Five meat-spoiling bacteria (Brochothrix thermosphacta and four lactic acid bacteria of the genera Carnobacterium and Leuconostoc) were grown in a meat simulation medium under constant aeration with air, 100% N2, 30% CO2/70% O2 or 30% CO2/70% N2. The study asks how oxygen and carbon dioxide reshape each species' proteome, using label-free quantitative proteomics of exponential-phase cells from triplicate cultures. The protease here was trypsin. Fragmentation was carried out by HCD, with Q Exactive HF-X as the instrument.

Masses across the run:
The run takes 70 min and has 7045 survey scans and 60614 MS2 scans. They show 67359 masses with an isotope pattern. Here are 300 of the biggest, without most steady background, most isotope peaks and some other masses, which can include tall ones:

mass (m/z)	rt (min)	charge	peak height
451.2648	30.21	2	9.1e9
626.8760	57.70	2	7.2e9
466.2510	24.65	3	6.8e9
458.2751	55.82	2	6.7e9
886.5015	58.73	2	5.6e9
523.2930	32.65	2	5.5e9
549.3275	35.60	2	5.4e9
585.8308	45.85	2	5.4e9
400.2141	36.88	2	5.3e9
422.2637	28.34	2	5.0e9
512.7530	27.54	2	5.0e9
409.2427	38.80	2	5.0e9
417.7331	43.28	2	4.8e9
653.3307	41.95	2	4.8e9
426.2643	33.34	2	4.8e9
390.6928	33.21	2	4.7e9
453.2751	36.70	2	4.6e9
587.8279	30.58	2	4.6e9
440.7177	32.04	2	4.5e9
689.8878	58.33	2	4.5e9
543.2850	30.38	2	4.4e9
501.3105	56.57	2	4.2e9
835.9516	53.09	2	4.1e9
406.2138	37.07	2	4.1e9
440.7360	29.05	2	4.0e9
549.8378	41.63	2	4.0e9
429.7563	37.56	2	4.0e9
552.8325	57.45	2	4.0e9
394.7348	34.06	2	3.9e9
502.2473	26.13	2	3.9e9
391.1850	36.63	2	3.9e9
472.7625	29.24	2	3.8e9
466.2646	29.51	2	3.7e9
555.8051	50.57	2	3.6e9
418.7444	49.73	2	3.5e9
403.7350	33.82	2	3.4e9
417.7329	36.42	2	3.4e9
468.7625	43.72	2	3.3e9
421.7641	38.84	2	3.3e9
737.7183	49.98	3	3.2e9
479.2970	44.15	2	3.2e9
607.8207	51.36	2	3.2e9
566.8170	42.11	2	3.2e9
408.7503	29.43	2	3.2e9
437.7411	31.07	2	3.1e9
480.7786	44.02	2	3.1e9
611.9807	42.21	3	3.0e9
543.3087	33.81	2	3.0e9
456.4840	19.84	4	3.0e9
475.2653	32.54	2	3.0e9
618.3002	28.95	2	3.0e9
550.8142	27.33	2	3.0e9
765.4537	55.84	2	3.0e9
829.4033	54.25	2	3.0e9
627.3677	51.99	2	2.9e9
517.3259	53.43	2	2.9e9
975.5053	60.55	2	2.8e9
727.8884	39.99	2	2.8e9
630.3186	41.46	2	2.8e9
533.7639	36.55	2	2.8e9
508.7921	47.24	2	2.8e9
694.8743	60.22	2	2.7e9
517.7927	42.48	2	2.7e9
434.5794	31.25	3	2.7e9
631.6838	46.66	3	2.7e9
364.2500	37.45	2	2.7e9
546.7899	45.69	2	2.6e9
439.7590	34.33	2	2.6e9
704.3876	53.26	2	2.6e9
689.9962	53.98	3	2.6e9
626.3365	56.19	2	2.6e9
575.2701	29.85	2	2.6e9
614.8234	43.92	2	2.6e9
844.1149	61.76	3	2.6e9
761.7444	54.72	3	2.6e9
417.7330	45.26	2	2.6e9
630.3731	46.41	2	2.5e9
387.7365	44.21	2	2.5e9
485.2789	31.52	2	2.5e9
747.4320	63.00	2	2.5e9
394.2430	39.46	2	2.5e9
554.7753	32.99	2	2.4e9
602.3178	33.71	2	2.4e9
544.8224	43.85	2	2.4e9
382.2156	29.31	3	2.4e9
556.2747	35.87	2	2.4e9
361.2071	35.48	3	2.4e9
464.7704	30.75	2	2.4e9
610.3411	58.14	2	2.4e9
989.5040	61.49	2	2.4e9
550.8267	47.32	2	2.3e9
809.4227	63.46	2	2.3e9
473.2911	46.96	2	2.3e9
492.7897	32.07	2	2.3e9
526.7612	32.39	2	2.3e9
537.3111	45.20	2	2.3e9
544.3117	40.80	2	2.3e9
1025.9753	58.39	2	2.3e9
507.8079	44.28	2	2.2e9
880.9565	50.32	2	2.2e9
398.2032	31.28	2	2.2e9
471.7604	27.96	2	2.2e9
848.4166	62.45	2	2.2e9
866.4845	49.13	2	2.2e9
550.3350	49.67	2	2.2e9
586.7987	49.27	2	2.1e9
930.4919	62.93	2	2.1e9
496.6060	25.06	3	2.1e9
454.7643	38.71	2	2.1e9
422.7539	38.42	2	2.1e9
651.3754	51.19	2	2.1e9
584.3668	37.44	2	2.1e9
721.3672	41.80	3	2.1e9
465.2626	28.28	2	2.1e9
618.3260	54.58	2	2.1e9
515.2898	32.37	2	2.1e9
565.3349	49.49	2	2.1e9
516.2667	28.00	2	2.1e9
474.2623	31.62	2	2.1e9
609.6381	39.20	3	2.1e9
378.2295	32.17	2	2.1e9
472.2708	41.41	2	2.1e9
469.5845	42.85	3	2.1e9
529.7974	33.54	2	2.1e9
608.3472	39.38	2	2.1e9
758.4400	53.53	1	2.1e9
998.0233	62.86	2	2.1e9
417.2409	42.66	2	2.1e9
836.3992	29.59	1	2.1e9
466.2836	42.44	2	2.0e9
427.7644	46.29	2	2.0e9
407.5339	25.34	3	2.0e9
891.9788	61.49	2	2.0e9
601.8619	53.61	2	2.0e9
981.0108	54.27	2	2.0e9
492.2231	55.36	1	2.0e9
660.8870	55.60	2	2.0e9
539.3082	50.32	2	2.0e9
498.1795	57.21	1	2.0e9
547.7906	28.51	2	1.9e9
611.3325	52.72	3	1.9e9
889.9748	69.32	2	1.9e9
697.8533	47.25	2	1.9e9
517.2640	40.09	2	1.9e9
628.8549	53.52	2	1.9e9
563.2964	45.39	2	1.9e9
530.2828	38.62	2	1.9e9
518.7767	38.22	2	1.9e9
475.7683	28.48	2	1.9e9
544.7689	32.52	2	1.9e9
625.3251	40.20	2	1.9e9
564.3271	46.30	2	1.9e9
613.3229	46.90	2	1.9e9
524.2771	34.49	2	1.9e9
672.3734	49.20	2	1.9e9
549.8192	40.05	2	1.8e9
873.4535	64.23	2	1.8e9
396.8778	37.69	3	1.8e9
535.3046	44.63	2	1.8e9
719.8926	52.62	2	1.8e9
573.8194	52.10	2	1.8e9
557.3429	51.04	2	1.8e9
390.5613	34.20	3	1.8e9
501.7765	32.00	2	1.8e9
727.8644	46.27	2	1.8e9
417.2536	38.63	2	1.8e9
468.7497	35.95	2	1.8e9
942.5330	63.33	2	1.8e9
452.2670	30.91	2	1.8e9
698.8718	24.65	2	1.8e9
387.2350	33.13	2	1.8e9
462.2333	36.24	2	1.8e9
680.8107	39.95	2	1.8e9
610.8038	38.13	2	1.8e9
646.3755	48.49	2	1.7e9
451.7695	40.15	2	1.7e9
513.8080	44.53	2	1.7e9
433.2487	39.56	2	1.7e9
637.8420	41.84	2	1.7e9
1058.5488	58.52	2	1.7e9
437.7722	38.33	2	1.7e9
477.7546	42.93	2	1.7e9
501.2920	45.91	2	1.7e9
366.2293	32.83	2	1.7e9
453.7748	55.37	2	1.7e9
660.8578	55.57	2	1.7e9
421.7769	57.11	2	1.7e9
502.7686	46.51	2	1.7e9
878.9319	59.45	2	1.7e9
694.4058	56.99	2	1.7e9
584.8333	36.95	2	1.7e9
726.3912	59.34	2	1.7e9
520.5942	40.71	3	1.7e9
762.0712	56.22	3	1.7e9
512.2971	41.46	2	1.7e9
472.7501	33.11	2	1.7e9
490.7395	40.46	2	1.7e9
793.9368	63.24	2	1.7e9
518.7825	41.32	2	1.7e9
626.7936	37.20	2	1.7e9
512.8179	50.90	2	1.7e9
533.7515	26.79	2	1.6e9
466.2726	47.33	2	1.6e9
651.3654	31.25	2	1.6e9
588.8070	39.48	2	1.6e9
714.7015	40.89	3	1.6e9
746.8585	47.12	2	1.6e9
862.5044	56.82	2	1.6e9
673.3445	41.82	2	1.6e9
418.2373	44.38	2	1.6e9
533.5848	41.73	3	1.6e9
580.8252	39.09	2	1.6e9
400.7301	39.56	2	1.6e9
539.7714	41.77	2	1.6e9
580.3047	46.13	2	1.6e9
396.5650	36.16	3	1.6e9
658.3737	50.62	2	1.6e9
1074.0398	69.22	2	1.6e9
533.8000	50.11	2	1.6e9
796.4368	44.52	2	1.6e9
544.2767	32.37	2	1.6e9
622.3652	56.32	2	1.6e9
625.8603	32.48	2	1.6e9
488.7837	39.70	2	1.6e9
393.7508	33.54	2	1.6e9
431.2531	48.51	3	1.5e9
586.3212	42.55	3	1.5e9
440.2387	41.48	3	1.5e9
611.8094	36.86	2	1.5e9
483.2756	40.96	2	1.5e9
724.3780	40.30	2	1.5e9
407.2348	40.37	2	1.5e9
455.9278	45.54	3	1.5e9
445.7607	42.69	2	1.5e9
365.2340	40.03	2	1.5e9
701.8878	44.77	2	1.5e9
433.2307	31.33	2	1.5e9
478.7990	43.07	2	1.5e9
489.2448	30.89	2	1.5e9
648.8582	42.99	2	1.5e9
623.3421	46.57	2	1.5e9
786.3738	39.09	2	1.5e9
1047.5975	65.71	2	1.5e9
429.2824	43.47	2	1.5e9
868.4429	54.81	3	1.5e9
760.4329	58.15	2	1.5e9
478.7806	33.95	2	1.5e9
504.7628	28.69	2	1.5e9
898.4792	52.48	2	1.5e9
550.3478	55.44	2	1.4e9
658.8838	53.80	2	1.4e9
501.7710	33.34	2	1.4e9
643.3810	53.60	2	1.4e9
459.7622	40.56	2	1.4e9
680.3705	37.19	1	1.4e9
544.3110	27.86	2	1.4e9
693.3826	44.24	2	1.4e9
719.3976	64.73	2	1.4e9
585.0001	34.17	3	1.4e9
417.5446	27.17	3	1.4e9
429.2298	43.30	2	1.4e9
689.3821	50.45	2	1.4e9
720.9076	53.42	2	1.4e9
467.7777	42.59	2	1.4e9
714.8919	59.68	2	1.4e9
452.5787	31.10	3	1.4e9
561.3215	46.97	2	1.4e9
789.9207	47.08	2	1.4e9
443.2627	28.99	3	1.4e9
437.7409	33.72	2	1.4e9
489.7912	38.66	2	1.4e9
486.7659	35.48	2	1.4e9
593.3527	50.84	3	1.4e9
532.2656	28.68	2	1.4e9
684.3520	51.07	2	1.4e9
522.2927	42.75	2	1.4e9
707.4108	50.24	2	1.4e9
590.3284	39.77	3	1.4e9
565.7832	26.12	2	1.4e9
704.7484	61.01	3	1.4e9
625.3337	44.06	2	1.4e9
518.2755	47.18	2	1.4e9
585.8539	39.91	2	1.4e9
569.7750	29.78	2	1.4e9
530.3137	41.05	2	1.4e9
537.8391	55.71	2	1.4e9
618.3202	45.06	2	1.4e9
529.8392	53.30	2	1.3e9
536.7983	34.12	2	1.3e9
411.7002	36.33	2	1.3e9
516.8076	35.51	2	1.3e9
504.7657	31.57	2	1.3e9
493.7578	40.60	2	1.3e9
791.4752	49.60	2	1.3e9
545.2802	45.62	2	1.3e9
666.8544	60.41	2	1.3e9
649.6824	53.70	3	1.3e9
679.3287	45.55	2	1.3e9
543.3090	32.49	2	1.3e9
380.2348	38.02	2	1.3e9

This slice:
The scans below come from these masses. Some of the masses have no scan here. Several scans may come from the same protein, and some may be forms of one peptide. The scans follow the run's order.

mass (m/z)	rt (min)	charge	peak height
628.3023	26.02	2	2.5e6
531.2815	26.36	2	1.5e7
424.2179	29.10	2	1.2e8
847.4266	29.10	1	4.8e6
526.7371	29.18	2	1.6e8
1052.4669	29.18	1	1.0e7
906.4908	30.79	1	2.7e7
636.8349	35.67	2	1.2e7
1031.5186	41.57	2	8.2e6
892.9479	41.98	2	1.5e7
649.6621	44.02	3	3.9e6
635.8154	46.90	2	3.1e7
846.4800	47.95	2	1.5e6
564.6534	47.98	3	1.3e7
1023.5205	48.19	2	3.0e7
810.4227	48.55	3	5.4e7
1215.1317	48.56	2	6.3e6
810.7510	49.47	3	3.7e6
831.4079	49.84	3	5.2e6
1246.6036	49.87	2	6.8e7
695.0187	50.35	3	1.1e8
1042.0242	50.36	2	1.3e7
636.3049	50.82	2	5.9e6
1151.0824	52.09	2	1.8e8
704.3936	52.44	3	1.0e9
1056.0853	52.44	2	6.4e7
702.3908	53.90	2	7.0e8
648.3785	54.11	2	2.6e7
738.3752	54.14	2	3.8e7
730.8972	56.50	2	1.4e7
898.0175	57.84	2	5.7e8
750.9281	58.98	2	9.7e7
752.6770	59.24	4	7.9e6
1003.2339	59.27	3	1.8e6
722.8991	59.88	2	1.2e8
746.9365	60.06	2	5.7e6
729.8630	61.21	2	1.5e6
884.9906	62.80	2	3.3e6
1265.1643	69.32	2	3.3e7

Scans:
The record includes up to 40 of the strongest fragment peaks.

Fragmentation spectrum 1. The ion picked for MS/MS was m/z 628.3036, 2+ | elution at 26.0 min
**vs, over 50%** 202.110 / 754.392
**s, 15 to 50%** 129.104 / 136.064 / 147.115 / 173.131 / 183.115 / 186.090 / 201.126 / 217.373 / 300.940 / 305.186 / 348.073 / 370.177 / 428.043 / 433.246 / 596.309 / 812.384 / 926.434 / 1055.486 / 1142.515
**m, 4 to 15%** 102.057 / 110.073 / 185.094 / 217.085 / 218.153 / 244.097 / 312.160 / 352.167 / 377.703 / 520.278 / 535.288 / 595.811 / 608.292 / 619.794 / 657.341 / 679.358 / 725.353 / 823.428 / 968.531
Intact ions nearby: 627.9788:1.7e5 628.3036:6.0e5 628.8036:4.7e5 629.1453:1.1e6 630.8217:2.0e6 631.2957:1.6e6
Candidate: LSENSEYQSAK (confidence 99%)
From: Transcription elongation factor GreA (greA, A0A9Q3SW49)
What each peak is:
926.434	y8
1142.515	y10
596.309	y5
1055.486	y9
129.104	y1-H2O
812.384	y7
305.186	y3
201.126	b2
147.115	y1
183.115	b2-H2O
173.131	a2
433.246	y4
218.153	y2
725.353	y6
312.160	b3-H2O
102.057	imm E
619.794	precursor-NH3++

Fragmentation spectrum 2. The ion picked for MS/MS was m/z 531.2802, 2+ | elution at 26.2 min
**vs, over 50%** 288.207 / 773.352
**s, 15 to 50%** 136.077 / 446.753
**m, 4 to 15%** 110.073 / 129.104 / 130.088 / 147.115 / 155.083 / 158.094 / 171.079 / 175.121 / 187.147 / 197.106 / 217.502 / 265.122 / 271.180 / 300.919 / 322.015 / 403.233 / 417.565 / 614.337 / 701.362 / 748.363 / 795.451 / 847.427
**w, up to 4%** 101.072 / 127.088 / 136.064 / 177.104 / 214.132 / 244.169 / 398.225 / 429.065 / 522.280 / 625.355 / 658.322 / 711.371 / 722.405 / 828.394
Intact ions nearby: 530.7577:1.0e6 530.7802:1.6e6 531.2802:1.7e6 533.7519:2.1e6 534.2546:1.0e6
Candidate: GRVSEEDLR at M+1 (confidence 98%)
From: Signal recognition particle protein (ffh, A0ABM9V2M5)
What each peak is:
288.207	y2
773.352	b7
175.121	y1
197.106	b2-NH3
748.363	y6
847.427	y7
271.180	y2-NH3
403.233	y3
158.094	y1-NH3
658.322	b6
214.132	b2

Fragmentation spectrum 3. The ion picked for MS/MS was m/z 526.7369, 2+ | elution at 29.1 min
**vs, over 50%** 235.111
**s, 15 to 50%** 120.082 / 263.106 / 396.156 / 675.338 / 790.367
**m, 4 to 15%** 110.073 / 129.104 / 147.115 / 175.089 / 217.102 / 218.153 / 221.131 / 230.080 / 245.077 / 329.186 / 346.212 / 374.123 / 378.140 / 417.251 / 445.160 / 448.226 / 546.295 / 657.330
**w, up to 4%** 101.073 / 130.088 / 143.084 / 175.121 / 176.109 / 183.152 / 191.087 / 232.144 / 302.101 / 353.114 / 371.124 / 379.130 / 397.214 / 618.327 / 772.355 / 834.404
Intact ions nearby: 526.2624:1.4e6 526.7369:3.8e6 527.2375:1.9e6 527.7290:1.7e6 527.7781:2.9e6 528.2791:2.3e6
Candidate: DFDEEAQAK (confidence 99%)
From: Signal recognition particle protein (ffh, A0ABM9V2M5)
What each peak is:
235.111	a2
790.367	y7
120.082	imm F
675.338	y6
263.106	b2
417.251	y4
546.295	y5
129.104	y1-H2O
147.115	y1
218.153	y2
374.123	int DEE
657.330	y6-H2O
346.212	y3
329.186	y3-NH3
445.160	int DEEA
772.355	y7-H2O
101.073	imm Q
130.088	y1-NH3

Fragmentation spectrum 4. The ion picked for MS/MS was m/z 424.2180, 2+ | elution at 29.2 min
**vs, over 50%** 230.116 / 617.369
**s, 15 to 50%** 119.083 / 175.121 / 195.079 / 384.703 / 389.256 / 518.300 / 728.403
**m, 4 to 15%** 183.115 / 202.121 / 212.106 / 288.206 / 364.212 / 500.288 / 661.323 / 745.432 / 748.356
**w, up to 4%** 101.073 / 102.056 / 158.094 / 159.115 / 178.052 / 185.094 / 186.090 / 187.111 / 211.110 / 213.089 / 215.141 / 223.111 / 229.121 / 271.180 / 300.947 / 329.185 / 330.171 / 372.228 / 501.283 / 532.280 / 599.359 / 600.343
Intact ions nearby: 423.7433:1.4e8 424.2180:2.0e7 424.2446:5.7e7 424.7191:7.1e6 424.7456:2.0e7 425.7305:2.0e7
Candidate: VSEEDLR (confidence 90%)
From: Signal recognition particle protein (ffh, A0ABM9V2M5)
What each peak is:
175.121	y1
288.206	y2
748.356	y6
661.323	y5
271.180	y2-NH3
159.115	a2
532.280	y4
158.094	y1-NH3
187.111	b2
102.056	imm E
Likely co-fragmented peptide: TQVETLR (2+), giving b2 230.116, b3 329.185, y3 389.256, y4 518.300, y5 617.369, y6 745.432

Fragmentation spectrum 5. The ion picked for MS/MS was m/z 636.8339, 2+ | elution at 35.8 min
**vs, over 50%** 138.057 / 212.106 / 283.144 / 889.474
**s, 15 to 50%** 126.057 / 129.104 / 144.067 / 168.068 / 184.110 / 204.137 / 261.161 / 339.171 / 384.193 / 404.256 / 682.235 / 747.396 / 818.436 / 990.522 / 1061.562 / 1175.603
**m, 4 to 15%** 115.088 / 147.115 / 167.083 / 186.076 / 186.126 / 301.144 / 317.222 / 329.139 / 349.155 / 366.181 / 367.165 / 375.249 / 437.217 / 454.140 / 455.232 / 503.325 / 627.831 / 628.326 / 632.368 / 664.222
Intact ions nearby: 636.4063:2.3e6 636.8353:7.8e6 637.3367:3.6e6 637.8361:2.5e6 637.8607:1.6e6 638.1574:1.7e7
Candidate: PNATAADEVSLGK (confidence 99%)
From: Transcription elongation factor GreA (greA, A0A9Q3SW49)
What each peak is:
212.106	b2
889.474	y9
283.144	b3
990.522	y10
1061.562	y11
818.436	y8
404.256	y4
1175.603	y12
204.137	y2
129.104	y1-H2O
747.396	y7
184.110	a2
384.193	b4
628.326	precursor-NH3++
147.115	y1
317.222	y3
632.368	y6
367.165	b4-NH3
627.831	precursor-H2O++
503.325	y5
366.181	b4-H2O
186.126	y2-H2O
455.232	b5
437.217	b5-H2O

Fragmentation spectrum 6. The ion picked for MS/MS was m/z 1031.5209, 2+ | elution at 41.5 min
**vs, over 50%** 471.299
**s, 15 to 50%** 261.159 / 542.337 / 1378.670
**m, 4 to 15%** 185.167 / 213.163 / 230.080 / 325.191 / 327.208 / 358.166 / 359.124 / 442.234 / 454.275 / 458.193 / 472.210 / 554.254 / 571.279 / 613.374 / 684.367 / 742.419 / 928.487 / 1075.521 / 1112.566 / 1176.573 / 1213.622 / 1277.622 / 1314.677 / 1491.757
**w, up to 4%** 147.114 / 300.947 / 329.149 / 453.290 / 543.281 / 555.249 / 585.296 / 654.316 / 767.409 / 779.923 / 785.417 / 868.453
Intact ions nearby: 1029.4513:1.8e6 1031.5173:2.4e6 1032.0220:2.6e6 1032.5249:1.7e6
Candidate: IVNDELTTTM[Oxidation]GEEAAPLNK (confidence 99%)
From: Signal recognition particle protein (ffh, A0ABM9V2M5)
What each peak is:
471.299	y4
1378.670	y13
542.337	y5
261.159	y2
359.124	int NDE
1277.622	y12
571.279	b5
472.210	int NDEL
1176.573	y11
928.487	y9
185.167	a2
213.163	b2
1075.521	y10
1491.757	y14
613.374	y6
230.080	int ND
442.234	b4
742.419	y7
327.208	b3
1314.677	y13-CH4SO
684.367	b6
325.191	int PLN
554.254	b5-NH3
454.275	y4-NH3
458.193	int VNDE
1213.622	y12-CH4SO
1112.566	y11-CH4SO
358.166	int DEL
543.281	a5
767.409	b7-H2O
453.290	y4-H2O
785.417	b7
329.149	int VND
868.453	b8-H2O
147.114	y1

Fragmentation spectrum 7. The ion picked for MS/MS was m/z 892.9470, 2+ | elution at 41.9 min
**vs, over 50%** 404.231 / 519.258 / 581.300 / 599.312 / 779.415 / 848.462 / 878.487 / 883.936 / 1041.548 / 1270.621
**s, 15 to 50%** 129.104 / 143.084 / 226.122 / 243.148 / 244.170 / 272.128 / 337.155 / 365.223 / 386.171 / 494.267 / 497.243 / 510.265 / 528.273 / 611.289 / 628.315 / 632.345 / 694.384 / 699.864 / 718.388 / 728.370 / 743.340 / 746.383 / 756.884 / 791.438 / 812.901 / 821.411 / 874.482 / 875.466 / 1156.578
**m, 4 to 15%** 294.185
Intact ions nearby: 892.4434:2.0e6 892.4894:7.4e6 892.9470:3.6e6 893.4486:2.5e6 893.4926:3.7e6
Candidate: AAENKNDYVFIDTAGR at M+1 (confidence 99%)
From: Signal recognition particle protein (ffh, A0ABM9V2M5)
What each peak is:
1270.621	y11
779.415	y7
404.231	y4
883.936	precursor-NH3++
519.258	y5
1041.548	y9
878.487	y8
1156.578	y10
632.345	y6
756.884	y13++
143.084	b2
243.148	int NK
699.864	y12++
743.340	b7
386.171	b4
628.315	b6
272.128	b3
497.243	b5-NH3
812.901	y14-NH3++
821.411	y14++
611.289	b6-NH3

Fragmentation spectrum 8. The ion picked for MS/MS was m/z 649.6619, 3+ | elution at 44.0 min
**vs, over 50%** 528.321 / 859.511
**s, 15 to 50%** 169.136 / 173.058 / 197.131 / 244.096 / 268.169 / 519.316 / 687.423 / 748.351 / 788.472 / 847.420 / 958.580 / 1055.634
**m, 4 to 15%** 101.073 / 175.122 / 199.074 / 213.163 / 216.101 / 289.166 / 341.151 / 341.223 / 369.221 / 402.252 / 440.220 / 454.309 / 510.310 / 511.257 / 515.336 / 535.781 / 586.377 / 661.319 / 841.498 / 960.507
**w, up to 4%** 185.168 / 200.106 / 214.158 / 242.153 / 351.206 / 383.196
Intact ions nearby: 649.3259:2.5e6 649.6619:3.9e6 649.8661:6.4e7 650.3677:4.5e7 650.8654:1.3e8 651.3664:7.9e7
Candidate: unknown

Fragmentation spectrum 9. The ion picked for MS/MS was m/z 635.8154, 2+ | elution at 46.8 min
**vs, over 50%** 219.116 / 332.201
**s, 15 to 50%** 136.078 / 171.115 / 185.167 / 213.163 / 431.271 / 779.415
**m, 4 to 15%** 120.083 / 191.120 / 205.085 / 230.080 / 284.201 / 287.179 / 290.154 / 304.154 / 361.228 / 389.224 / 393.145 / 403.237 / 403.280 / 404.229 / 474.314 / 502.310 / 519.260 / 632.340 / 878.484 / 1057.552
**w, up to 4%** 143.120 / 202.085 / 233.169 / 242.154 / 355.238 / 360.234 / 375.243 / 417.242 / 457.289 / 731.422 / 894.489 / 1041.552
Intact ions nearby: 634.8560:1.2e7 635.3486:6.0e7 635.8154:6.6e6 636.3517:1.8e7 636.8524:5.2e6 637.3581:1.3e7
Candidate: NDYVFIDTAGR (confidence 99%)
From: Signal recognition particle protein (ffh, A0ABM9V2M5)
What each peak is:
779.415	y7
136.078	imm Y
393.145	b3
230.080	b2
878.484	y8
519.260	y5
120.083	imm F
632.340	y6
404.229	y4
1041.552	y9
202.085	a2

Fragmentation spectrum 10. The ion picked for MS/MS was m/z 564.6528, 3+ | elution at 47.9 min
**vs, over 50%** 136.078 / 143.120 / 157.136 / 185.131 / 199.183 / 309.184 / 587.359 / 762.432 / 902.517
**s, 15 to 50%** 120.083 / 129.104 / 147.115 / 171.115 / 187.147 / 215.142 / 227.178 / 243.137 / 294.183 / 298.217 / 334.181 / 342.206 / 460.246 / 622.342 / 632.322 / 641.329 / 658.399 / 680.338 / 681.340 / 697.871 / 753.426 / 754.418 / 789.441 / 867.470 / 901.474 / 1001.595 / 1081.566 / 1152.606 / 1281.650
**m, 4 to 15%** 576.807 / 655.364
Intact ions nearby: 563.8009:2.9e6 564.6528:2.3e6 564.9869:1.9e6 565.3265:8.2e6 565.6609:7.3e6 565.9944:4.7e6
Candidate: LALLEADVNYDTVKK (confidence 99%)
From: Signal recognition particle protein (ffh, A0ABM9V2M5)
What each peak is:
157.136	a2
185.131	b2
136.078	imm Y
867.470	y7
697.871	y12++
1152.606	y10
754.418	y13++
641.329	y11++
298.217	b3
753.426	y6
1281.650	y11
632.322	y11-H2O++
129.104	y1-H2O
1081.566	y9
147.115	y1
576.807	y10++
Likely co-fragmented peptide: AVTLGNHVIMAPTTLR (3+), giving b2 171.115, y5 587.359, y6 658.399, y7 789.441, y9 1001.595

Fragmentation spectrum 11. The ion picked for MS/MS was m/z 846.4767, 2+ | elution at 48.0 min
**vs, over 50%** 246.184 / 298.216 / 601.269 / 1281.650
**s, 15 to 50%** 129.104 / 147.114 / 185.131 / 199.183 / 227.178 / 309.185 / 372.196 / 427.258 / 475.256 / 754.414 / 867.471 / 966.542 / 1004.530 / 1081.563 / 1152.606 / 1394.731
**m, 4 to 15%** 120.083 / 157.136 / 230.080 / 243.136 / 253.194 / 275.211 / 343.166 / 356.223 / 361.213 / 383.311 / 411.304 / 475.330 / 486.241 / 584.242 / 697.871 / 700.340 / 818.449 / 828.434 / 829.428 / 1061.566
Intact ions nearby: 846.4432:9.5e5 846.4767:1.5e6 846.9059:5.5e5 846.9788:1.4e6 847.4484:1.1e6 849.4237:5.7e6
The same neutral mass as scan 10, at another charge and at about the same time. Shared peaks include that scan's b3, y1, y7, y9, y10, y11, y12++ and y13++.
Candidate: LALLEADVNYDTVKK (confidence 99%)
From: Signal recognition particle protein (ffh, A0ABM9V2M5)
What each peak is:
298.216	b3
1281.650	y11
185.131	b2
1152.606	y10
1081.563	y9
867.471	y7
147.114	y1
754.414	y13++
199.183	int LL-CO
227.178	int LL
1394.731	y12
129.104	y1-H2O
475.256	y8-NH3++
966.542	y8
427.258	int ALLE
697.871	y12++
157.136	a2
243.136	int LE
411.304	b4
275.211	y2
356.223	int LLE
475.330	y4

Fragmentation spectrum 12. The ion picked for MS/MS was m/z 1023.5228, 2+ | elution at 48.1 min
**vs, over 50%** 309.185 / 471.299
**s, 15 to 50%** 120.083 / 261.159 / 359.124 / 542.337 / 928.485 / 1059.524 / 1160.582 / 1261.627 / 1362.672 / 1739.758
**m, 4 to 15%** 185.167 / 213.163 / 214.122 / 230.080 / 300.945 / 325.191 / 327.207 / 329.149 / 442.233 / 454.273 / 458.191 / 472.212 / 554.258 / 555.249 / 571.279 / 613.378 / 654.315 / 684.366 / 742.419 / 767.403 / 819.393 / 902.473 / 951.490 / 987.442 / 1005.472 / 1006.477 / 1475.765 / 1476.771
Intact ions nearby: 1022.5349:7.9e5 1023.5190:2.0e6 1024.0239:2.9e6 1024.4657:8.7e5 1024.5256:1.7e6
Relative to scan 6, this peptide measures about 16.00 Da lighter. Recurring here: scan 6's b5, b6, y2, y4, y5, y6, y7 and y9. Shifted by that mass: that scan's y10 to 1059.524, y11 to 1160.582, y12 to 1261.627, y13 to 1362.672, y14 to 1475.765.
Candidate: IVNDELTTTMGEEAAPLNK (confidence 99%)
From: Signal recognition particle protein (ffh, A0ABM9V2M5)
What each peak is:
471.299	y4
928.485	y9
1362.672	y13
261.159	y2
542.337	y5
1261.627	y12
359.124	int NDE
1160.582	y11
1059.524	y10
472.212	int NDEL
571.279	b5
213.163	b2
185.167	a2
214.122	int VN
230.080	int ND
613.378	y6
1476.771	y14 iso1
1475.765	y14
442.233	b4
458.191	int VNDE
684.366	b6
327.207	b3
742.419	y7
454.273	y4-NH3
325.191	int PLN
554.258	b5-NH3
329.149	int VND
767.403	b7-H2O

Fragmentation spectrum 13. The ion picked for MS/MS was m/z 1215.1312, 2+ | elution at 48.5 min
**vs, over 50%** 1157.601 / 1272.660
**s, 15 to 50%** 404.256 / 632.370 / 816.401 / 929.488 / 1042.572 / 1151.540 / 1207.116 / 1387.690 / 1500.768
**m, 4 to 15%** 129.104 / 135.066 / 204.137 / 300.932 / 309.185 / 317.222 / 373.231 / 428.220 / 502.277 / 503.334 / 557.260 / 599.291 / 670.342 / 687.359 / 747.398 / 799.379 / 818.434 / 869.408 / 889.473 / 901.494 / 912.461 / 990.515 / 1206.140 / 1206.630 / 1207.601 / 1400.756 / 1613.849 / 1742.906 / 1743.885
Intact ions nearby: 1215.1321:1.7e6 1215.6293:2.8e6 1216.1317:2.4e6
Against scan 5, the neutral mass is about 1156.59 Da heavier. The peaks in common include scan 5's y2, y3, y4, y6, y7, y8, y9 and y10.
Candidate: KMIENAEIIDPNATAADEVSLGK (confidence 99%)
From: Transcription elongation factor GreA (greA, A0A9Q3SW49)
What each peak is:
1272.660	y13
1157.601	b10
929.488	b8
1042.572	b9
1387.690	y14
404.256	y4
1500.768	y15
816.401	b7
632.370	y6
687.359	b6
204.137	y2
818.434	y8
502.277	b4
1613.849	y16
889.473	y9
373.231	b3
317.222	y3
799.379	b7-NH3
990.515	y10
129.104	y1-H2O
599.291	b5-NH3
747.398	y7
912.461	b8-NH3
1742.906	y17
901.494	a8
428.220	int IENA

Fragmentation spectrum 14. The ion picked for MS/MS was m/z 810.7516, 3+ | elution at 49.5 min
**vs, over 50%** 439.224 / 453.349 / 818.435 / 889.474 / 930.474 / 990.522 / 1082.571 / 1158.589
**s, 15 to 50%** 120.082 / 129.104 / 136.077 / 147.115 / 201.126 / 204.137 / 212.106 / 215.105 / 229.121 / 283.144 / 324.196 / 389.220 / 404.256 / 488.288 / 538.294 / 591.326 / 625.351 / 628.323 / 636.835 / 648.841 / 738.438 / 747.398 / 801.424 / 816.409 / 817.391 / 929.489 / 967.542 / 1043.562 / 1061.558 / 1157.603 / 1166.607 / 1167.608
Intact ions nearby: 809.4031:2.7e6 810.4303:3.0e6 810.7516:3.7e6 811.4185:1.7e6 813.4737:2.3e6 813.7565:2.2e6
Relative to scan 13, the neutral mass is about 0.99 Da heavier. Recurring here: that scan's y2, y4, y7, y8, y9 and y10. Shifted by that mass: that scan's b7 to 817.391, b8 to 930.474, b9 to 1043.562, b10 to 1158.589.
Candidate: KMIEN[Deamidated]AEIIDPNATAADEVSLGK (confidence 90%)
From: Transcription elongation factor GreA (greA, A0A9Q3SW49)
What each peak is:
1158.589	b10
818.435	y8
889.474	y9
990.522	y10
930.474	b8
404.256	y4
636.835	y13++
1043.562	b9
129.104	y1-H2O
817.391	b7
1157.603	y12-H2O
147.115	y1
747.398	y7
1061.558	y11
204.137	y2
628.323	b11++
283.144	int PNA

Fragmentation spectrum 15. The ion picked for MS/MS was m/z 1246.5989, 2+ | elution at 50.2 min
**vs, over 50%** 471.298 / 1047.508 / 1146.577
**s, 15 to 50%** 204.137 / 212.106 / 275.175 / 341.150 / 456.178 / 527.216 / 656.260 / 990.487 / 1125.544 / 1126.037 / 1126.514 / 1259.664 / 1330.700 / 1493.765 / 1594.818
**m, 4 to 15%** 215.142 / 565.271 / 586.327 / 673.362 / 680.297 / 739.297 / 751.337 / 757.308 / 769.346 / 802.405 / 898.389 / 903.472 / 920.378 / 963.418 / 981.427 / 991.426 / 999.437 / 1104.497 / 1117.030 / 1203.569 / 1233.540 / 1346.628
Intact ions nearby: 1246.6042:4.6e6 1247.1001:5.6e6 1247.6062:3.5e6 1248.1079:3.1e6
Candidate: ELPNEDAETYAIVGSTESDPVAGK (confidence 99%)
From: Transcription elongation factor GreA (greA, A0A9Q3SW49)
What each peak is:
471.298	y5
1047.508	y11
1146.577	y12
456.178	int PNED
1126.037	y22++ iso1
341.150	int PNE
275.175	y3
1330.700	y14
1259.664	y13
656.260	int PNEDAE
1125.544	y22++
204.137	y2
212.106	int PN
1493.765	y15
527.216	int PNEDA
990.487	y10
1594.818	y16
673.362	y7
1233.540	b11
1117.030	y22-NH3++
586.327	y6
680.297	b6-H2O
802.405	y8
215.142	a2
751.337	b7-H2O
565.271	b5-H2O
769.346	b7
981.427	b9-H2O
999.437	b9
898.389	b8
1346.628	b12

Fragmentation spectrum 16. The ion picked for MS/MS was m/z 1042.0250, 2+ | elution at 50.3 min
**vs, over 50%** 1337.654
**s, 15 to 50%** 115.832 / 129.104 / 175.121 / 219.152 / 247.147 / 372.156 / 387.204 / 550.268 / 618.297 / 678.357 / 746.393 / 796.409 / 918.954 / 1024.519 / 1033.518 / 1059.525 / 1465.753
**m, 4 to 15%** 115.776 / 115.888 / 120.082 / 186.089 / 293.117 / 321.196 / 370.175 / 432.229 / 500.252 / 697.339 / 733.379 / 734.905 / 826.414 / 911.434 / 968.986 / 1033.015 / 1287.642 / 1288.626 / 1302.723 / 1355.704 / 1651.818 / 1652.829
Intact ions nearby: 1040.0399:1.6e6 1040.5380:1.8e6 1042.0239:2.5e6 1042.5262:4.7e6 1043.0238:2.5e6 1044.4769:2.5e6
Candidate: FVGQGEKPTDLDVFYPDR (confidence 99%)
From: Signal recognition particle protein (ffh, A0ABM9V2M5)
What each peak is:
1337.654	y11
387.204	y3
175.121	y1
796.409	y6
918.954	y16++
1024.519	y8
1033.518	precursor-NH3++
550.268	y4
247.147	b2
219.152	a2
746.393	b7
1465.753	y12
372.156	int GQGE
1059.525	b10
618.297	b6
697.339	y5
1287.642	b12
1033.015	precursor-H2O++
370.175	y3-NH3
911.434	y7
733.379	y12++
186.089	int GQ
432.229	b4
120.082	imm F
1652.829	y14 iso1
826.414	y14++
1651.818	y14

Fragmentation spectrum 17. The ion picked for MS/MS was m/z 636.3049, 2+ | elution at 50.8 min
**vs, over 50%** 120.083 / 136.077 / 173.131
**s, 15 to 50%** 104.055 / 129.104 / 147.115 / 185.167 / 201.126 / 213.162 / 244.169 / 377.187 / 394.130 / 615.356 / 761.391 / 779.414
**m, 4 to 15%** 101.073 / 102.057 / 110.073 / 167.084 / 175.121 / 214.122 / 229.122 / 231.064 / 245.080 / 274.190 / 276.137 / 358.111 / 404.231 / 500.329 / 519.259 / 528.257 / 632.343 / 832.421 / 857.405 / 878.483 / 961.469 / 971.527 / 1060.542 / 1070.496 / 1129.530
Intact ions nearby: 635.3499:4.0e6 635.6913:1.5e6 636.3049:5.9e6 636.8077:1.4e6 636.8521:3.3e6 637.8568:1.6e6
Against scan 9, the neutral mass is about 0.98 Da heavier. The peaks in common include that scan's y4, y5, y6, y7 and y8. Moved by the same mass: scan 9's b2 to 231.064, b3 to 394.130.
Candidate: N[Deamidated]DYVFIDTAGR (confidence 98%)
From: Signal recognition particle protein (ffh, A0ABM9V2M5)
What each peak is:
120.083	imm F
136.077	imm Y
779.414	y7
201.126	int ID-CO
394.130	b3
632.343	y6
878.483	y8
519.259	y5
404.231	y4
175.121	y1
229.122	int ID
231.064	b2

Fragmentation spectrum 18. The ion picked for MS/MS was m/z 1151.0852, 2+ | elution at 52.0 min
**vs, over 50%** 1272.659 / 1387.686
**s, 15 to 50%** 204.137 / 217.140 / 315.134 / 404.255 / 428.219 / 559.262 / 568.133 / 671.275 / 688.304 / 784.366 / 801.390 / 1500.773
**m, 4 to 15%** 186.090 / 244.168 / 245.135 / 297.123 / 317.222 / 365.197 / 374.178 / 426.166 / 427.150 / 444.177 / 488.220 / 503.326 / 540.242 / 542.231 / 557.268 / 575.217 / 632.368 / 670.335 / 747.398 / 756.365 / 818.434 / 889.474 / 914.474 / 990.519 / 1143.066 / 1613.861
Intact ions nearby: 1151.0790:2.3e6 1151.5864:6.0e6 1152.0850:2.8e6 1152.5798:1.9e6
Against scan 13, this peptide measures about 128.09 Da lighter. Shared peaks include that scan's y7, y8, y9, y10, y13, y14, y15 and y16. Shifted by that mass: scan 13's b3 to 245.135 (b2 here), b4 to 374.178 (b3 here), b6 to 559.262 (b5 here), b7 to 688.304 (b6 here), b8 to 801.390 (b7 here).
Candidate: MIENAEIIDPNATAADEVSLGK (confidence 99%)
From: Transcription elongation factor GreA (greA, A0A9Q3SW49)
What each peak is:
1272.659	y13
1387.686	y14
688.304	b6
1500.773	y15
559.262	b5
801.390	b7
404.255	y4
671.275	b6-NH3
217.140	a2
784.366	b7-NH3
315.134	int ENA
428.219	int IENA
204.137	y2
245.135	b2
1613.861	y16
632.368	y6
542.231	b5-NH3
990.519	y10
374.178	b3
444.177	int ENAE
747.398	y7
889.474	y9
488.220	b4
818.434	y8
503.326	y5
186.090	int NA
914.474	b8
297.123	int ENA-H2O
317.222	y3

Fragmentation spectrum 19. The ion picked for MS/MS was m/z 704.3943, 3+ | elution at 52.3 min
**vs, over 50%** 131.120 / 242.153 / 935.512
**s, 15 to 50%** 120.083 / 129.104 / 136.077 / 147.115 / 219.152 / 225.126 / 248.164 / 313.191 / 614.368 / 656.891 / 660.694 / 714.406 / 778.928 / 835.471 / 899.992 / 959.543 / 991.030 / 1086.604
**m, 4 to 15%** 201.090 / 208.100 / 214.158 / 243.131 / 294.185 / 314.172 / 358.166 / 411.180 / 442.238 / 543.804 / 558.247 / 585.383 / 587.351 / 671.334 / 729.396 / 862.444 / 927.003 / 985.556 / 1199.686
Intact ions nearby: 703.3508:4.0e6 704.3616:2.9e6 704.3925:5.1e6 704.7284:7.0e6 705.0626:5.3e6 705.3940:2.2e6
Candidate: LQAELEDLITNQRPEITK (confidence 99%)
From: Transcription elongation factor GreA (greA, A0A9Q3SW49)
What each peak is:
935.512	y16++
242.153	b2
225.126	b2-NH3
1086.604	y9
835.471	y14++
778.928	y13++
899.992	y15++
147.115	y1
313.191	b3
714.406	y12++
991.030	y17-NH3++
248.164	y2
656.891	y11++
129.104	y1-H2O
1199.686	y10
358.166	int LED
201.090	int AE
587.351	y5
985.556	y8
543.804	y9++
442.238	b4
927.003	y16-NH3++
214.158	a2

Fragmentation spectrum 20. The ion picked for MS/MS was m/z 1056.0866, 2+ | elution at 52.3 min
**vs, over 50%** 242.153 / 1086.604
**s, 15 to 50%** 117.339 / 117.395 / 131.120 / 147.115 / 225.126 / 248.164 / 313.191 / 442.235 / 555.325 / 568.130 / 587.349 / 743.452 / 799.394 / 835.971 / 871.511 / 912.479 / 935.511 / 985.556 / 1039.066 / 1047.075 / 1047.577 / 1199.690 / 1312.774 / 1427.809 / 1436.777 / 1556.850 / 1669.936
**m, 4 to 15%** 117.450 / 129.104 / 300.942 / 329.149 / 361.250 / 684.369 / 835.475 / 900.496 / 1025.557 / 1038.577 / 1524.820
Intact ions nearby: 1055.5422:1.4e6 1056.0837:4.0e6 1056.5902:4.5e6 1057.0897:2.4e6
Same neutral mass as scan 19, in a different charge state and at about the same time. The peaks in common include scan 19's y1, y2, y5, y8, y9, y10, y14++ and y16++.
Candidate: LQAELEDLITNQRPEITK (confidence 99%)
From: Transcription elongation factor GreA (greA, A0A9Q3SW49)
What each peak is:
1086.604	y9
242.153	b2
442.235	b4
1199.690	y10
1047.577	precursor-NH3++
587.349	y5
313.191	b3
935.511	y16++
1312.774	y11
799.394	b7
1427.809	y12
1556.850	y13
985.556	y8
248.164	y2
912.479	b8
743.452	y6
835.971	y14++ iso1
555.325	b5
871.511	y7
1047.075	precursor-H2O++
225.126	b2-NH3
1669.936	y14
147.115	y1
1025.557	b9
1524.820	b13
361.250	y3
129.104	y1-H2O
835.475	y14++
684.369	b6
329.149	int QAE

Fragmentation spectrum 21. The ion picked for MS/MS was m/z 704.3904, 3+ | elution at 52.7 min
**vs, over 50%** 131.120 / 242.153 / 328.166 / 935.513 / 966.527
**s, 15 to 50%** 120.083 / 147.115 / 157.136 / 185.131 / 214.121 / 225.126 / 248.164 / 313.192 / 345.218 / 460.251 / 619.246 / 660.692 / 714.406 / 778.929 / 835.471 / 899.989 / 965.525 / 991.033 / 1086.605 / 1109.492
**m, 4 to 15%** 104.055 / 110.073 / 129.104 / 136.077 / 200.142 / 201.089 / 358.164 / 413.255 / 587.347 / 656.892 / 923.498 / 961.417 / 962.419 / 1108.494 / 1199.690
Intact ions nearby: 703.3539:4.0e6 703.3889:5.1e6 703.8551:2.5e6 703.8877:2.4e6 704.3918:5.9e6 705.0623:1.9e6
Same neutral mass as scan 20, at another charge and at about the same time. The peaks in common include that scan's b3, y1, y2, y5, y9, y10, y14++ and y16++.
Candidate: LQAELEDLITNQRPEITK (confidence 99%)
From: Transcription elongation factor GreA (greA, A0A9Q3SW49)
What each peak is:
935.513	y16++
242.153	b2
778.929	y13++
1086.605	y9
835.471	y14++
225.126	b2-NH3
899.989	y15++
147.115	y1
714.406	y12++
248.164	y2
313.192	b3
991.033	y17-NH3++
656.892	y11++
923.498	b16-H2O++
1199.690	y10
129.104	y1-H2O
358.164	int LED
201.089	int AE
587.347	y5

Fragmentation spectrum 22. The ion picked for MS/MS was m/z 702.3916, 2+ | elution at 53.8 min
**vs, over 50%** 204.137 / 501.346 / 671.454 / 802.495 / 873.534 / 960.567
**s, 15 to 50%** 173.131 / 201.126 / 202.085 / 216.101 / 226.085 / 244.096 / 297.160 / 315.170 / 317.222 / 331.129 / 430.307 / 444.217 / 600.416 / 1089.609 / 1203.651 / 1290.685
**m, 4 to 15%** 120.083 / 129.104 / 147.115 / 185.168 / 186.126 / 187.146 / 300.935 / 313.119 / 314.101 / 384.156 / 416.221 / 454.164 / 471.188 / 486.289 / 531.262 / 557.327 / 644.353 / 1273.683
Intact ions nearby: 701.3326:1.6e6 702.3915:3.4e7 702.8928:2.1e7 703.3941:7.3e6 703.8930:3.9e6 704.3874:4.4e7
Candidate: ISNESAMAVALLGK (confidence 99%)
From: Transcription elongation factor GreA (greA, A0A9Q3SW49)
What each peak is:
960.567	y10
873.534	y9
802.495	y8
671.454	y7
204.137	y2
501.346	y5
244.096	int NE
317.222	y3
173.131	a2
331.129	int SNE
201.126	b2
600.416	y6
1290.685	y13
430.307	y4
1089.609	y11
202.085	int SN
1203.651	y12
216.101	int NE-CO
226.085	int NE-H2O
297.160	b3-H2O
444.217	b4
315.170	b3
313.119	int SNE-H2O
129.104	y1-H2O
147.115	y1
416.221	a4
186.126	y2-H2O

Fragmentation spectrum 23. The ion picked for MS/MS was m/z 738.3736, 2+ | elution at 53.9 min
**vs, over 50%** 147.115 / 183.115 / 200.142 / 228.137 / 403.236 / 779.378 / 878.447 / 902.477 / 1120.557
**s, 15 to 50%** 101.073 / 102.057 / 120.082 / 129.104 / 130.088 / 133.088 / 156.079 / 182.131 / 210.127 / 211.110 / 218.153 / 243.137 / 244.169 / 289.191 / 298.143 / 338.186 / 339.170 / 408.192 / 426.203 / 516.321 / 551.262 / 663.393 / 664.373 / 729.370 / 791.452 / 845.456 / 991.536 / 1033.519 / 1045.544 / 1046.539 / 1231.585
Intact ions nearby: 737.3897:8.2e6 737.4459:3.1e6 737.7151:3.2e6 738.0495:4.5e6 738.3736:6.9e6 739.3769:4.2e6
Candidate: QVQSMGPMEDLLK (confidence 99%)
From: Signal recognition particle protein (ffh, A0ABM9V2M5)
What each peak is:
902.477	y8
200.142	a2
1120.557	y10
228.137	b2
147.115	y1
729.370	precursor-H2O++
101.073	a1
339.170	b3-NH3
102.057	imm E
845.456	y7
129.104	y1-H2O
426.203	b4-NH3
1033.519	y9
1231.585	y11-NH3
210.127	b2-H2O
338.186	b3-H2O
130.088	y1-NH3
211.110	b2-NH3
Likely co-fragmented peptide: LGEHNIDVLEGNEQFINAAK (3+), giving y2 218.153, y3 289.191, y4 403.236, y5 516.321, b5 551.262, y6 663.393, b7 779.378, y7 791.452, b8 878.447, b9 991.536

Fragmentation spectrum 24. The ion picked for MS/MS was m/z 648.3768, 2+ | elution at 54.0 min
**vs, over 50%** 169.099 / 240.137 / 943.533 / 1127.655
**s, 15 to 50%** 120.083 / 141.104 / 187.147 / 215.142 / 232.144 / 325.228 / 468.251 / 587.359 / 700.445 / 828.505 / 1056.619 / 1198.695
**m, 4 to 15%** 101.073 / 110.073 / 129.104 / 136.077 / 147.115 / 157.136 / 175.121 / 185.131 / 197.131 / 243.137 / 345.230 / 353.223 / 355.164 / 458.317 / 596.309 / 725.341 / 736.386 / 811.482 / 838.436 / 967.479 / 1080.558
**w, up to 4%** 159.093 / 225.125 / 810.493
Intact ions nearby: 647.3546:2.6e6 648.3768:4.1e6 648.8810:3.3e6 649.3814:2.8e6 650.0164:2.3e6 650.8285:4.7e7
Candidate: PAAIDQLEILGR (confidence 99%)
From: Signal recognition particle protein (ffh, A0ABM9V2M5)
What each peak is:
240.137	b3
943.533	y8
169.099	b2
1127.655	y10
141.104	a2
1056.619	y9
828.505	y7
325.228	a4
215.142	int LE-CO
1198.695	y11
587.359	y5
700.445	y6
468.251	b5
232.144	y2
353.223	b4
458.317	y4
345.230	y3
157.136	int AI-CO
243.137	int LE
811.482	y7-NH3
838.436	b8
175.121	y1
185.131	int AI
596.309	b6
101.073	imm Q
810.493	y7-H2O
225.125	int LE-H2O

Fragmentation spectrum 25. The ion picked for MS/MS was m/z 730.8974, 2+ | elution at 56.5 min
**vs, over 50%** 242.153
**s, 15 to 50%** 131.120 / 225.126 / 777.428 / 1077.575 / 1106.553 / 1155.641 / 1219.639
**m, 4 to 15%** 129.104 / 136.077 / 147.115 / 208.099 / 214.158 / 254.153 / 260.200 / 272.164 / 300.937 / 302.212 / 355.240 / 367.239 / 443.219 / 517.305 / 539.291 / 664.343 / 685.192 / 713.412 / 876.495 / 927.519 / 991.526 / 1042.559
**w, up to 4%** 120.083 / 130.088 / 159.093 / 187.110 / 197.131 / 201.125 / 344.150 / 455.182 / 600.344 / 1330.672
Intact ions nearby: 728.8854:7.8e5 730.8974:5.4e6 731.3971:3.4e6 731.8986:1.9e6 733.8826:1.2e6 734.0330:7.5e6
Candidate: LQIDDVLM[Oxidation]QELK (confidence 99%)
From: Signal recognition particle protein (ffh, A0ABM9V2M5)
What each peak is:
242.153	b2
1219.639	y10
1106.553	y9
225.126	b2-NH3
1155.641	y10-CH4SO
777.428	y6
664.343	y5
991.526	y8
1042.559	y9-CH4SO
214.158	a2
147.115	y1
876.495	y7
517.305	y4
355.240	b3
129.104	y1-H2O
260.200	y2
443.219	int IDDV
600.344	y5-CH4SO
130.088	y1-NH3
1330.672	y11-NH3
344.150	int IDD

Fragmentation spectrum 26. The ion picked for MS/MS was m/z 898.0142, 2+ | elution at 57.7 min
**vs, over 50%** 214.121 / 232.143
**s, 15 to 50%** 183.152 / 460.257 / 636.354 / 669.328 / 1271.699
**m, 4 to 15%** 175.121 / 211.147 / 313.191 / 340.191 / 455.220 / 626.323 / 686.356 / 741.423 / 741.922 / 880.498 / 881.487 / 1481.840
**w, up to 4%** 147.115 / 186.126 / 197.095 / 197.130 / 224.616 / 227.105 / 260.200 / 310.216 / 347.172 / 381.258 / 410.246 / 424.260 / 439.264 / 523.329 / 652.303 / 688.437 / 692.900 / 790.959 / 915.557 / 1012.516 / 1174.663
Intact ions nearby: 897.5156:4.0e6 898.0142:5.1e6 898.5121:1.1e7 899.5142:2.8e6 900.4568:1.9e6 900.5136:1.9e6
Candidate: VNVPLPSGDNISVEILK at M+1 (confidence 99%)
From: Transcription elongation factor GreA (greA, A0A9Q3SW49)
What each peak is:
214.121	b2
636.354	y12++
1271.699	y12
313.191	b3
1481.840	y14
741.922	y14++ iso1
741.423	y14++
410.246	b4
688.437	y6
197.095	b2-NH3
523.329	b5
310.216	int VPL
424.260	int NVPL
790.959	y15++
147.115	y1
260.200	y2
186.126	a2
692.900	y13++
915.557	y8

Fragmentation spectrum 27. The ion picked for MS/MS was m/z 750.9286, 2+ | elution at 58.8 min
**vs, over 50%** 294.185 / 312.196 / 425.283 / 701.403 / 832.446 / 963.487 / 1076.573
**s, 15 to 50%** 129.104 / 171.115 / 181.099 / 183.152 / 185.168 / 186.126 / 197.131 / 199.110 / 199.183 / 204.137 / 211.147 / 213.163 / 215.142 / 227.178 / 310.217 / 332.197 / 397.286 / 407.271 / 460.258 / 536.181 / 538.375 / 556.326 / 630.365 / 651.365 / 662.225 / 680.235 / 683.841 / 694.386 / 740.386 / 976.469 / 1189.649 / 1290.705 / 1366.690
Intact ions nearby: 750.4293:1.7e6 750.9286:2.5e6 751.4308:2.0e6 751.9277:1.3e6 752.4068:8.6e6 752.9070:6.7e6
Candidate: IPTIIMMAGLQGAGK (confidence 99%)
From: Signal recognition particle protein (ffh, A0ABM9V2M5)
What each peak is:
963.487	y10
312.196	b3
1076.573	y11
425.283	b4
294.185	b3-H2O
832.446	y9
701.403	y8
630.365	y7
1290.705	y13
227.178	int II
397.286	a4
332.197	y4
199.110	int PT
211.147	b2
199.183	int II-CO
197.131	int TI-H2O
215.142	int TI
183.152	a2
1189.649	y12
694.386	y14++
204.137	y2
129.104	y1-H2O
181.099	int PT-H2O
186.126	y2-H2O
171.115	int GL
407.271	b4-H2O
556.326	int PTIIM
460.258	y5

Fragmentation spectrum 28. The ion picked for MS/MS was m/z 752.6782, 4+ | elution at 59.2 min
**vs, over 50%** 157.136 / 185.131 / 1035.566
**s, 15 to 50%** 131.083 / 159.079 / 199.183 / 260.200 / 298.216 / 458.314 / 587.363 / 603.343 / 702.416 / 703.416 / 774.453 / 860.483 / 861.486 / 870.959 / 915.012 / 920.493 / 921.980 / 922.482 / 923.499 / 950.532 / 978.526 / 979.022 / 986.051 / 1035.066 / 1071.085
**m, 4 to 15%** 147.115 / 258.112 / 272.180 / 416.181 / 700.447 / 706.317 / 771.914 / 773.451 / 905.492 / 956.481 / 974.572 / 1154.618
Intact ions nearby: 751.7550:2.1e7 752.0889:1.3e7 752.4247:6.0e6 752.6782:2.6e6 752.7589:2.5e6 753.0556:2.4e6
Candidate: EENARPLLIAADVYRPAAIDQLEILGR at M+1 (confidence 90%)
From: Signal recognition particle protein (ffh, A0ABM9V2M5)
What each peak is:
587.363	y5
923.499	b8
950.532	y17++
986.051	y18++
915.012	y16++
458.314	y4
700.447	y6
905.492	b8-H2O

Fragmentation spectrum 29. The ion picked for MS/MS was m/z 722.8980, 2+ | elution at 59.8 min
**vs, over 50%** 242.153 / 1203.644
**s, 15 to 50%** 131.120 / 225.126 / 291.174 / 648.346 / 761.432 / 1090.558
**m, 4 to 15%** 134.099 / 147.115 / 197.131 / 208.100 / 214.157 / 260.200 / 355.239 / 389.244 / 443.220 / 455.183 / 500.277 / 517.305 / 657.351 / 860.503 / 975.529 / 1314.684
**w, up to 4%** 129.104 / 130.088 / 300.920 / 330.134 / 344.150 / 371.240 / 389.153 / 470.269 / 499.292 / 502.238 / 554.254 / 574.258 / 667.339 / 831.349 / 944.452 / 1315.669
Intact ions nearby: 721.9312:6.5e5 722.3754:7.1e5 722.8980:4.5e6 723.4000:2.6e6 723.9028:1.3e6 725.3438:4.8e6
Relative to scan 25, this peptide measures about 16.00 Da lighter. The peaks in common include that scan's b2, b3, y1, y2 and y4. Moved by the same mass: scan 25's y5 to 648.346, y6 to 761.432, y7 to 860.503, y8 to 975.529, y9 to 1090.558.
Candidate: LQIDDVLMQELK (confidence 99%)
From: Signal recognition particle protein (ffh, A0ABM9V2M5)
What each peak is:
242.153	b2
1203.644	y10
1090.558	y9
225.126	b2-NH3
761.432	y6
648.346	y5
975.529	y8
860.503	y7
517.305	y4
657.351	y11-H2O++
214.157	a2
443.220	int IDDV
260.200	y2
1314.684	y11-NH3
389.244	y3
147.115	y1
355.239	b3
500.277	y4-NH3
389.153	int MQE
502.238	int LMQE
130.088	y1-NH3
499.292	y4-H2O
330.134	int DDV
344.150	int IDD
129.104	y1-H2O
667.339	b6-NH3
470.269	b4

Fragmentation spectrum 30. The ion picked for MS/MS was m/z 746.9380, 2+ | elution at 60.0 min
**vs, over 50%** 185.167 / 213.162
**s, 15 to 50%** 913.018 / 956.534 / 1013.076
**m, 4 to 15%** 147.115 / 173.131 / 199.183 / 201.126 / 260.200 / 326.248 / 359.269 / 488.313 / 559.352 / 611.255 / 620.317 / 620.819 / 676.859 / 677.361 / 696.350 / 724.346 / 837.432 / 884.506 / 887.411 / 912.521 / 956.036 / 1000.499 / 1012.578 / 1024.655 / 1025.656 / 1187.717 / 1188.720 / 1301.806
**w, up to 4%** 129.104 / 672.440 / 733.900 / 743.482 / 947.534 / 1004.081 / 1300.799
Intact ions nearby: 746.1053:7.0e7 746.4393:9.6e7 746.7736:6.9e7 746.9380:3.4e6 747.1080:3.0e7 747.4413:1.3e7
Candidate: GFSAALDLTGVVLTK at M+1 (confidence 25%) or KVASNIRDSVYLK (confidence 10%)
Another sequence also explains some of the peaks.
From: Signal recognition particle protein (ffh, A0ABM9V2M5), if the peptide is right
What each peak is under the best match:
147.115	y1
129.104	y1-H2O

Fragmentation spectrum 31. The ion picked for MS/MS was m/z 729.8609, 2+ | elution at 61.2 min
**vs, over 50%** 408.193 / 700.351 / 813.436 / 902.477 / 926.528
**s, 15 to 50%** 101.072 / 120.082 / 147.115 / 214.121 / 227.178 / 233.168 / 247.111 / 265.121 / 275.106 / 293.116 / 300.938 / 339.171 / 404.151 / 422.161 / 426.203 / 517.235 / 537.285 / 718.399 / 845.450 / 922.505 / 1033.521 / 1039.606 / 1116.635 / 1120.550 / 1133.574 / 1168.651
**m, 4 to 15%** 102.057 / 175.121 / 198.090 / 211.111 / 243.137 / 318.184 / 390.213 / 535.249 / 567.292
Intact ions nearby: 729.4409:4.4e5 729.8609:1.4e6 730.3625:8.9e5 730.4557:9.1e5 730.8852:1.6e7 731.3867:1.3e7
Relative to scan 23, the neutral mass is about 17.03 Da lighter. Recurring here: that scan's y1, y7, y8, y9 and y10. Moved by the same mass: scan 23's b2 to 211.111.
Candidate: [Gln->pyro-Glu]-QVQSMGPMEDLLK (confidence 99%)
From: Signal recognition particle protein (ffh, A0ABM9V2M5)
What each peak is:
902.477	y8
408.193	b4-H2O
339.171	b3
426.203	b4
845.450	y7
147.115	y1
101.072	imm Q
1120.550	y10
1033.521	y9
102.057	imm E
211.111	b2

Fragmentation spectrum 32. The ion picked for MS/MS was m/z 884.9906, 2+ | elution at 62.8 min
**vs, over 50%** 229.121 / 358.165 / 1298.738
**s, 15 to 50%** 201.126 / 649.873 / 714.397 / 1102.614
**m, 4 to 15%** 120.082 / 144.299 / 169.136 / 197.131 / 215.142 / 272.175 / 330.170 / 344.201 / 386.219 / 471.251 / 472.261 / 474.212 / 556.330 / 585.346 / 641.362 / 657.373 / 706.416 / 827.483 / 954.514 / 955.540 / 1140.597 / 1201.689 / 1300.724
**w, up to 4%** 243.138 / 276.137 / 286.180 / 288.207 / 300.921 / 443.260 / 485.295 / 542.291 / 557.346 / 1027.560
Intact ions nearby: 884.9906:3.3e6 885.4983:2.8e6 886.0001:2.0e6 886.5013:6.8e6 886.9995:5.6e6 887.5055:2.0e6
Candidate: DLEIPVFQLGTAVNPR (confidence 90%)
From: Signal recognition particle protein (ffh, A0ABM9V2M5)
What each peak is:
1298.738	y12
358.165	b3
229.121	b2
714.397	y7
201.126	a2
649.873	y12++
1102.614	y10
827.483	y8
197.131	int PV
955.540	y9
272.175	y2
386.219	y3
472.261	int PVFQ
471.251	b4
169.136	int PV-CO
585.346	int PVFQL
215.142	int LE-CO
344.201	int PVF
556.330	y5
641.362	y12-NH3++
657.373	y6
120.082	imm F
1201.689	y11
706.416	y13++
330.170	a3
243.138	int LE
276.137	int FQ

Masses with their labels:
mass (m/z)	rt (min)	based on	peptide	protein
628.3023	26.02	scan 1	LSENSEYQSAK	greA
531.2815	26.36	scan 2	GRVSEEDLR at M+1	ffh
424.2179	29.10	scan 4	VSEEDLR	ffh
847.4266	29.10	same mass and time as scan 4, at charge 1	VSEEDLR	ffh
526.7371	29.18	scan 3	DFDEEAQAK	ffh
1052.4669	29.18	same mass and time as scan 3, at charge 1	DFDEEAQAK	ffh
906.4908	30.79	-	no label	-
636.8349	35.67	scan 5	PNATAADEVSLGK	greA
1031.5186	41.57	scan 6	IVNDELTTTM[Oxidation]GEEAAPLNK	ffh
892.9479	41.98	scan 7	AAENKNDYVFIDTAGR at M+1	ffh
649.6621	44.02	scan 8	no label	-
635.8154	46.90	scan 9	NDYVFIDTAGR	ffh
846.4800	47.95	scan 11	LALLEADVNYDTVKK	ffh
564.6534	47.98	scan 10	LALLEADVNYDTVKK	ffh
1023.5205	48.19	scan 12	IVNDELTTTMGEEAAPLNK	ffh
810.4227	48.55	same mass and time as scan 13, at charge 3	KMIENAEIIDPNATAADEVSLGK	greA
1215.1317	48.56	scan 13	KMIENAEIIDPNATAADEVSLGK	greA
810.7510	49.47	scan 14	KMIEN[Deamidated]AEIIDPNATAADEVSLGK	greA
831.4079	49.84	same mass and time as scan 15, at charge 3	ELPNEDAETYAIVGSTESDPVAGK	greA
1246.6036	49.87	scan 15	ELPNEDAETYAIVGSTESDPVAGK	greA
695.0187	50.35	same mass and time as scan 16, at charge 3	FVGQGEKPTDLDVFYPDR	ffh
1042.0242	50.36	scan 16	FVGQGEKPTDLDVFYPDR	ffh
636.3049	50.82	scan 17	N[Deamidated]DYVFIDTAGR	ffh
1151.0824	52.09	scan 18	MIENAEIIDPNATAADEVSLGK	greA
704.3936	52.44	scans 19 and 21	LQAELEDLITNQRPEITK	greA
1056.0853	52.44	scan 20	LQAELEDLITNQRPEITK	greA
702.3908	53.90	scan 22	ISNESAMAVALLGK	greA
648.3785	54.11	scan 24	PAAIDQLEILGR	ffh
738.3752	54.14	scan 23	QVQSMGPMEDLLK	ffh
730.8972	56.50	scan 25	LQIDDVLM[Oxidation]QELK	ffh
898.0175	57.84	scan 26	VNVPLPSGDNISVEILK at M+1	greA
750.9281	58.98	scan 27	IPTIIMMAGLQGAGK	ffh
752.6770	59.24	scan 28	EENARPLLIAADVYRPAAIDQLEILGR at M+1	ffh
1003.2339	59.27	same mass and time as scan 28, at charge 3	EENARPLLIAADVYRPAAIDQLEILGR at M+1	ffh
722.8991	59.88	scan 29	LQIDDVLMQELK	ffh
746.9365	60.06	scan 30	GFSAALDLTGVVLTK at M+1 (only a guess)	ffh, if the peptide is right
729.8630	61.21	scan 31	[Gln->pyro-Glu]-QVQSMGPMEDLLK	ffh
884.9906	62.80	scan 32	DLEIPVFQLGTAVNPR	ffh
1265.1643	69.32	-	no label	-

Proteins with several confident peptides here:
- Scans 1, 5, 13, 14, 15, 18, 19, 20, 21, 22 and 26: 8 peptides of Transcription elongation factor GreA (greA, A0A9Q3SW49). These scans cover residues 17-34, 45-55, 70-92, 98-135 and 141-157 of its 160 residues.
- Scans 2, 3, 4, 6, 7, 9, 10, 11, 12, 16, 17, 23, 24, 25, 27, 28, 29, 31 and 32: 14 peptides of Signal recognition particle protein (ffh, A0ABM9V2M5). These scans cover residues 21-29, 37-51, 78-96, 100-114, 128-170, 180-207, 273-290, 311-319 and 340-352 of its 489 residues. Scan 30 may belong here too.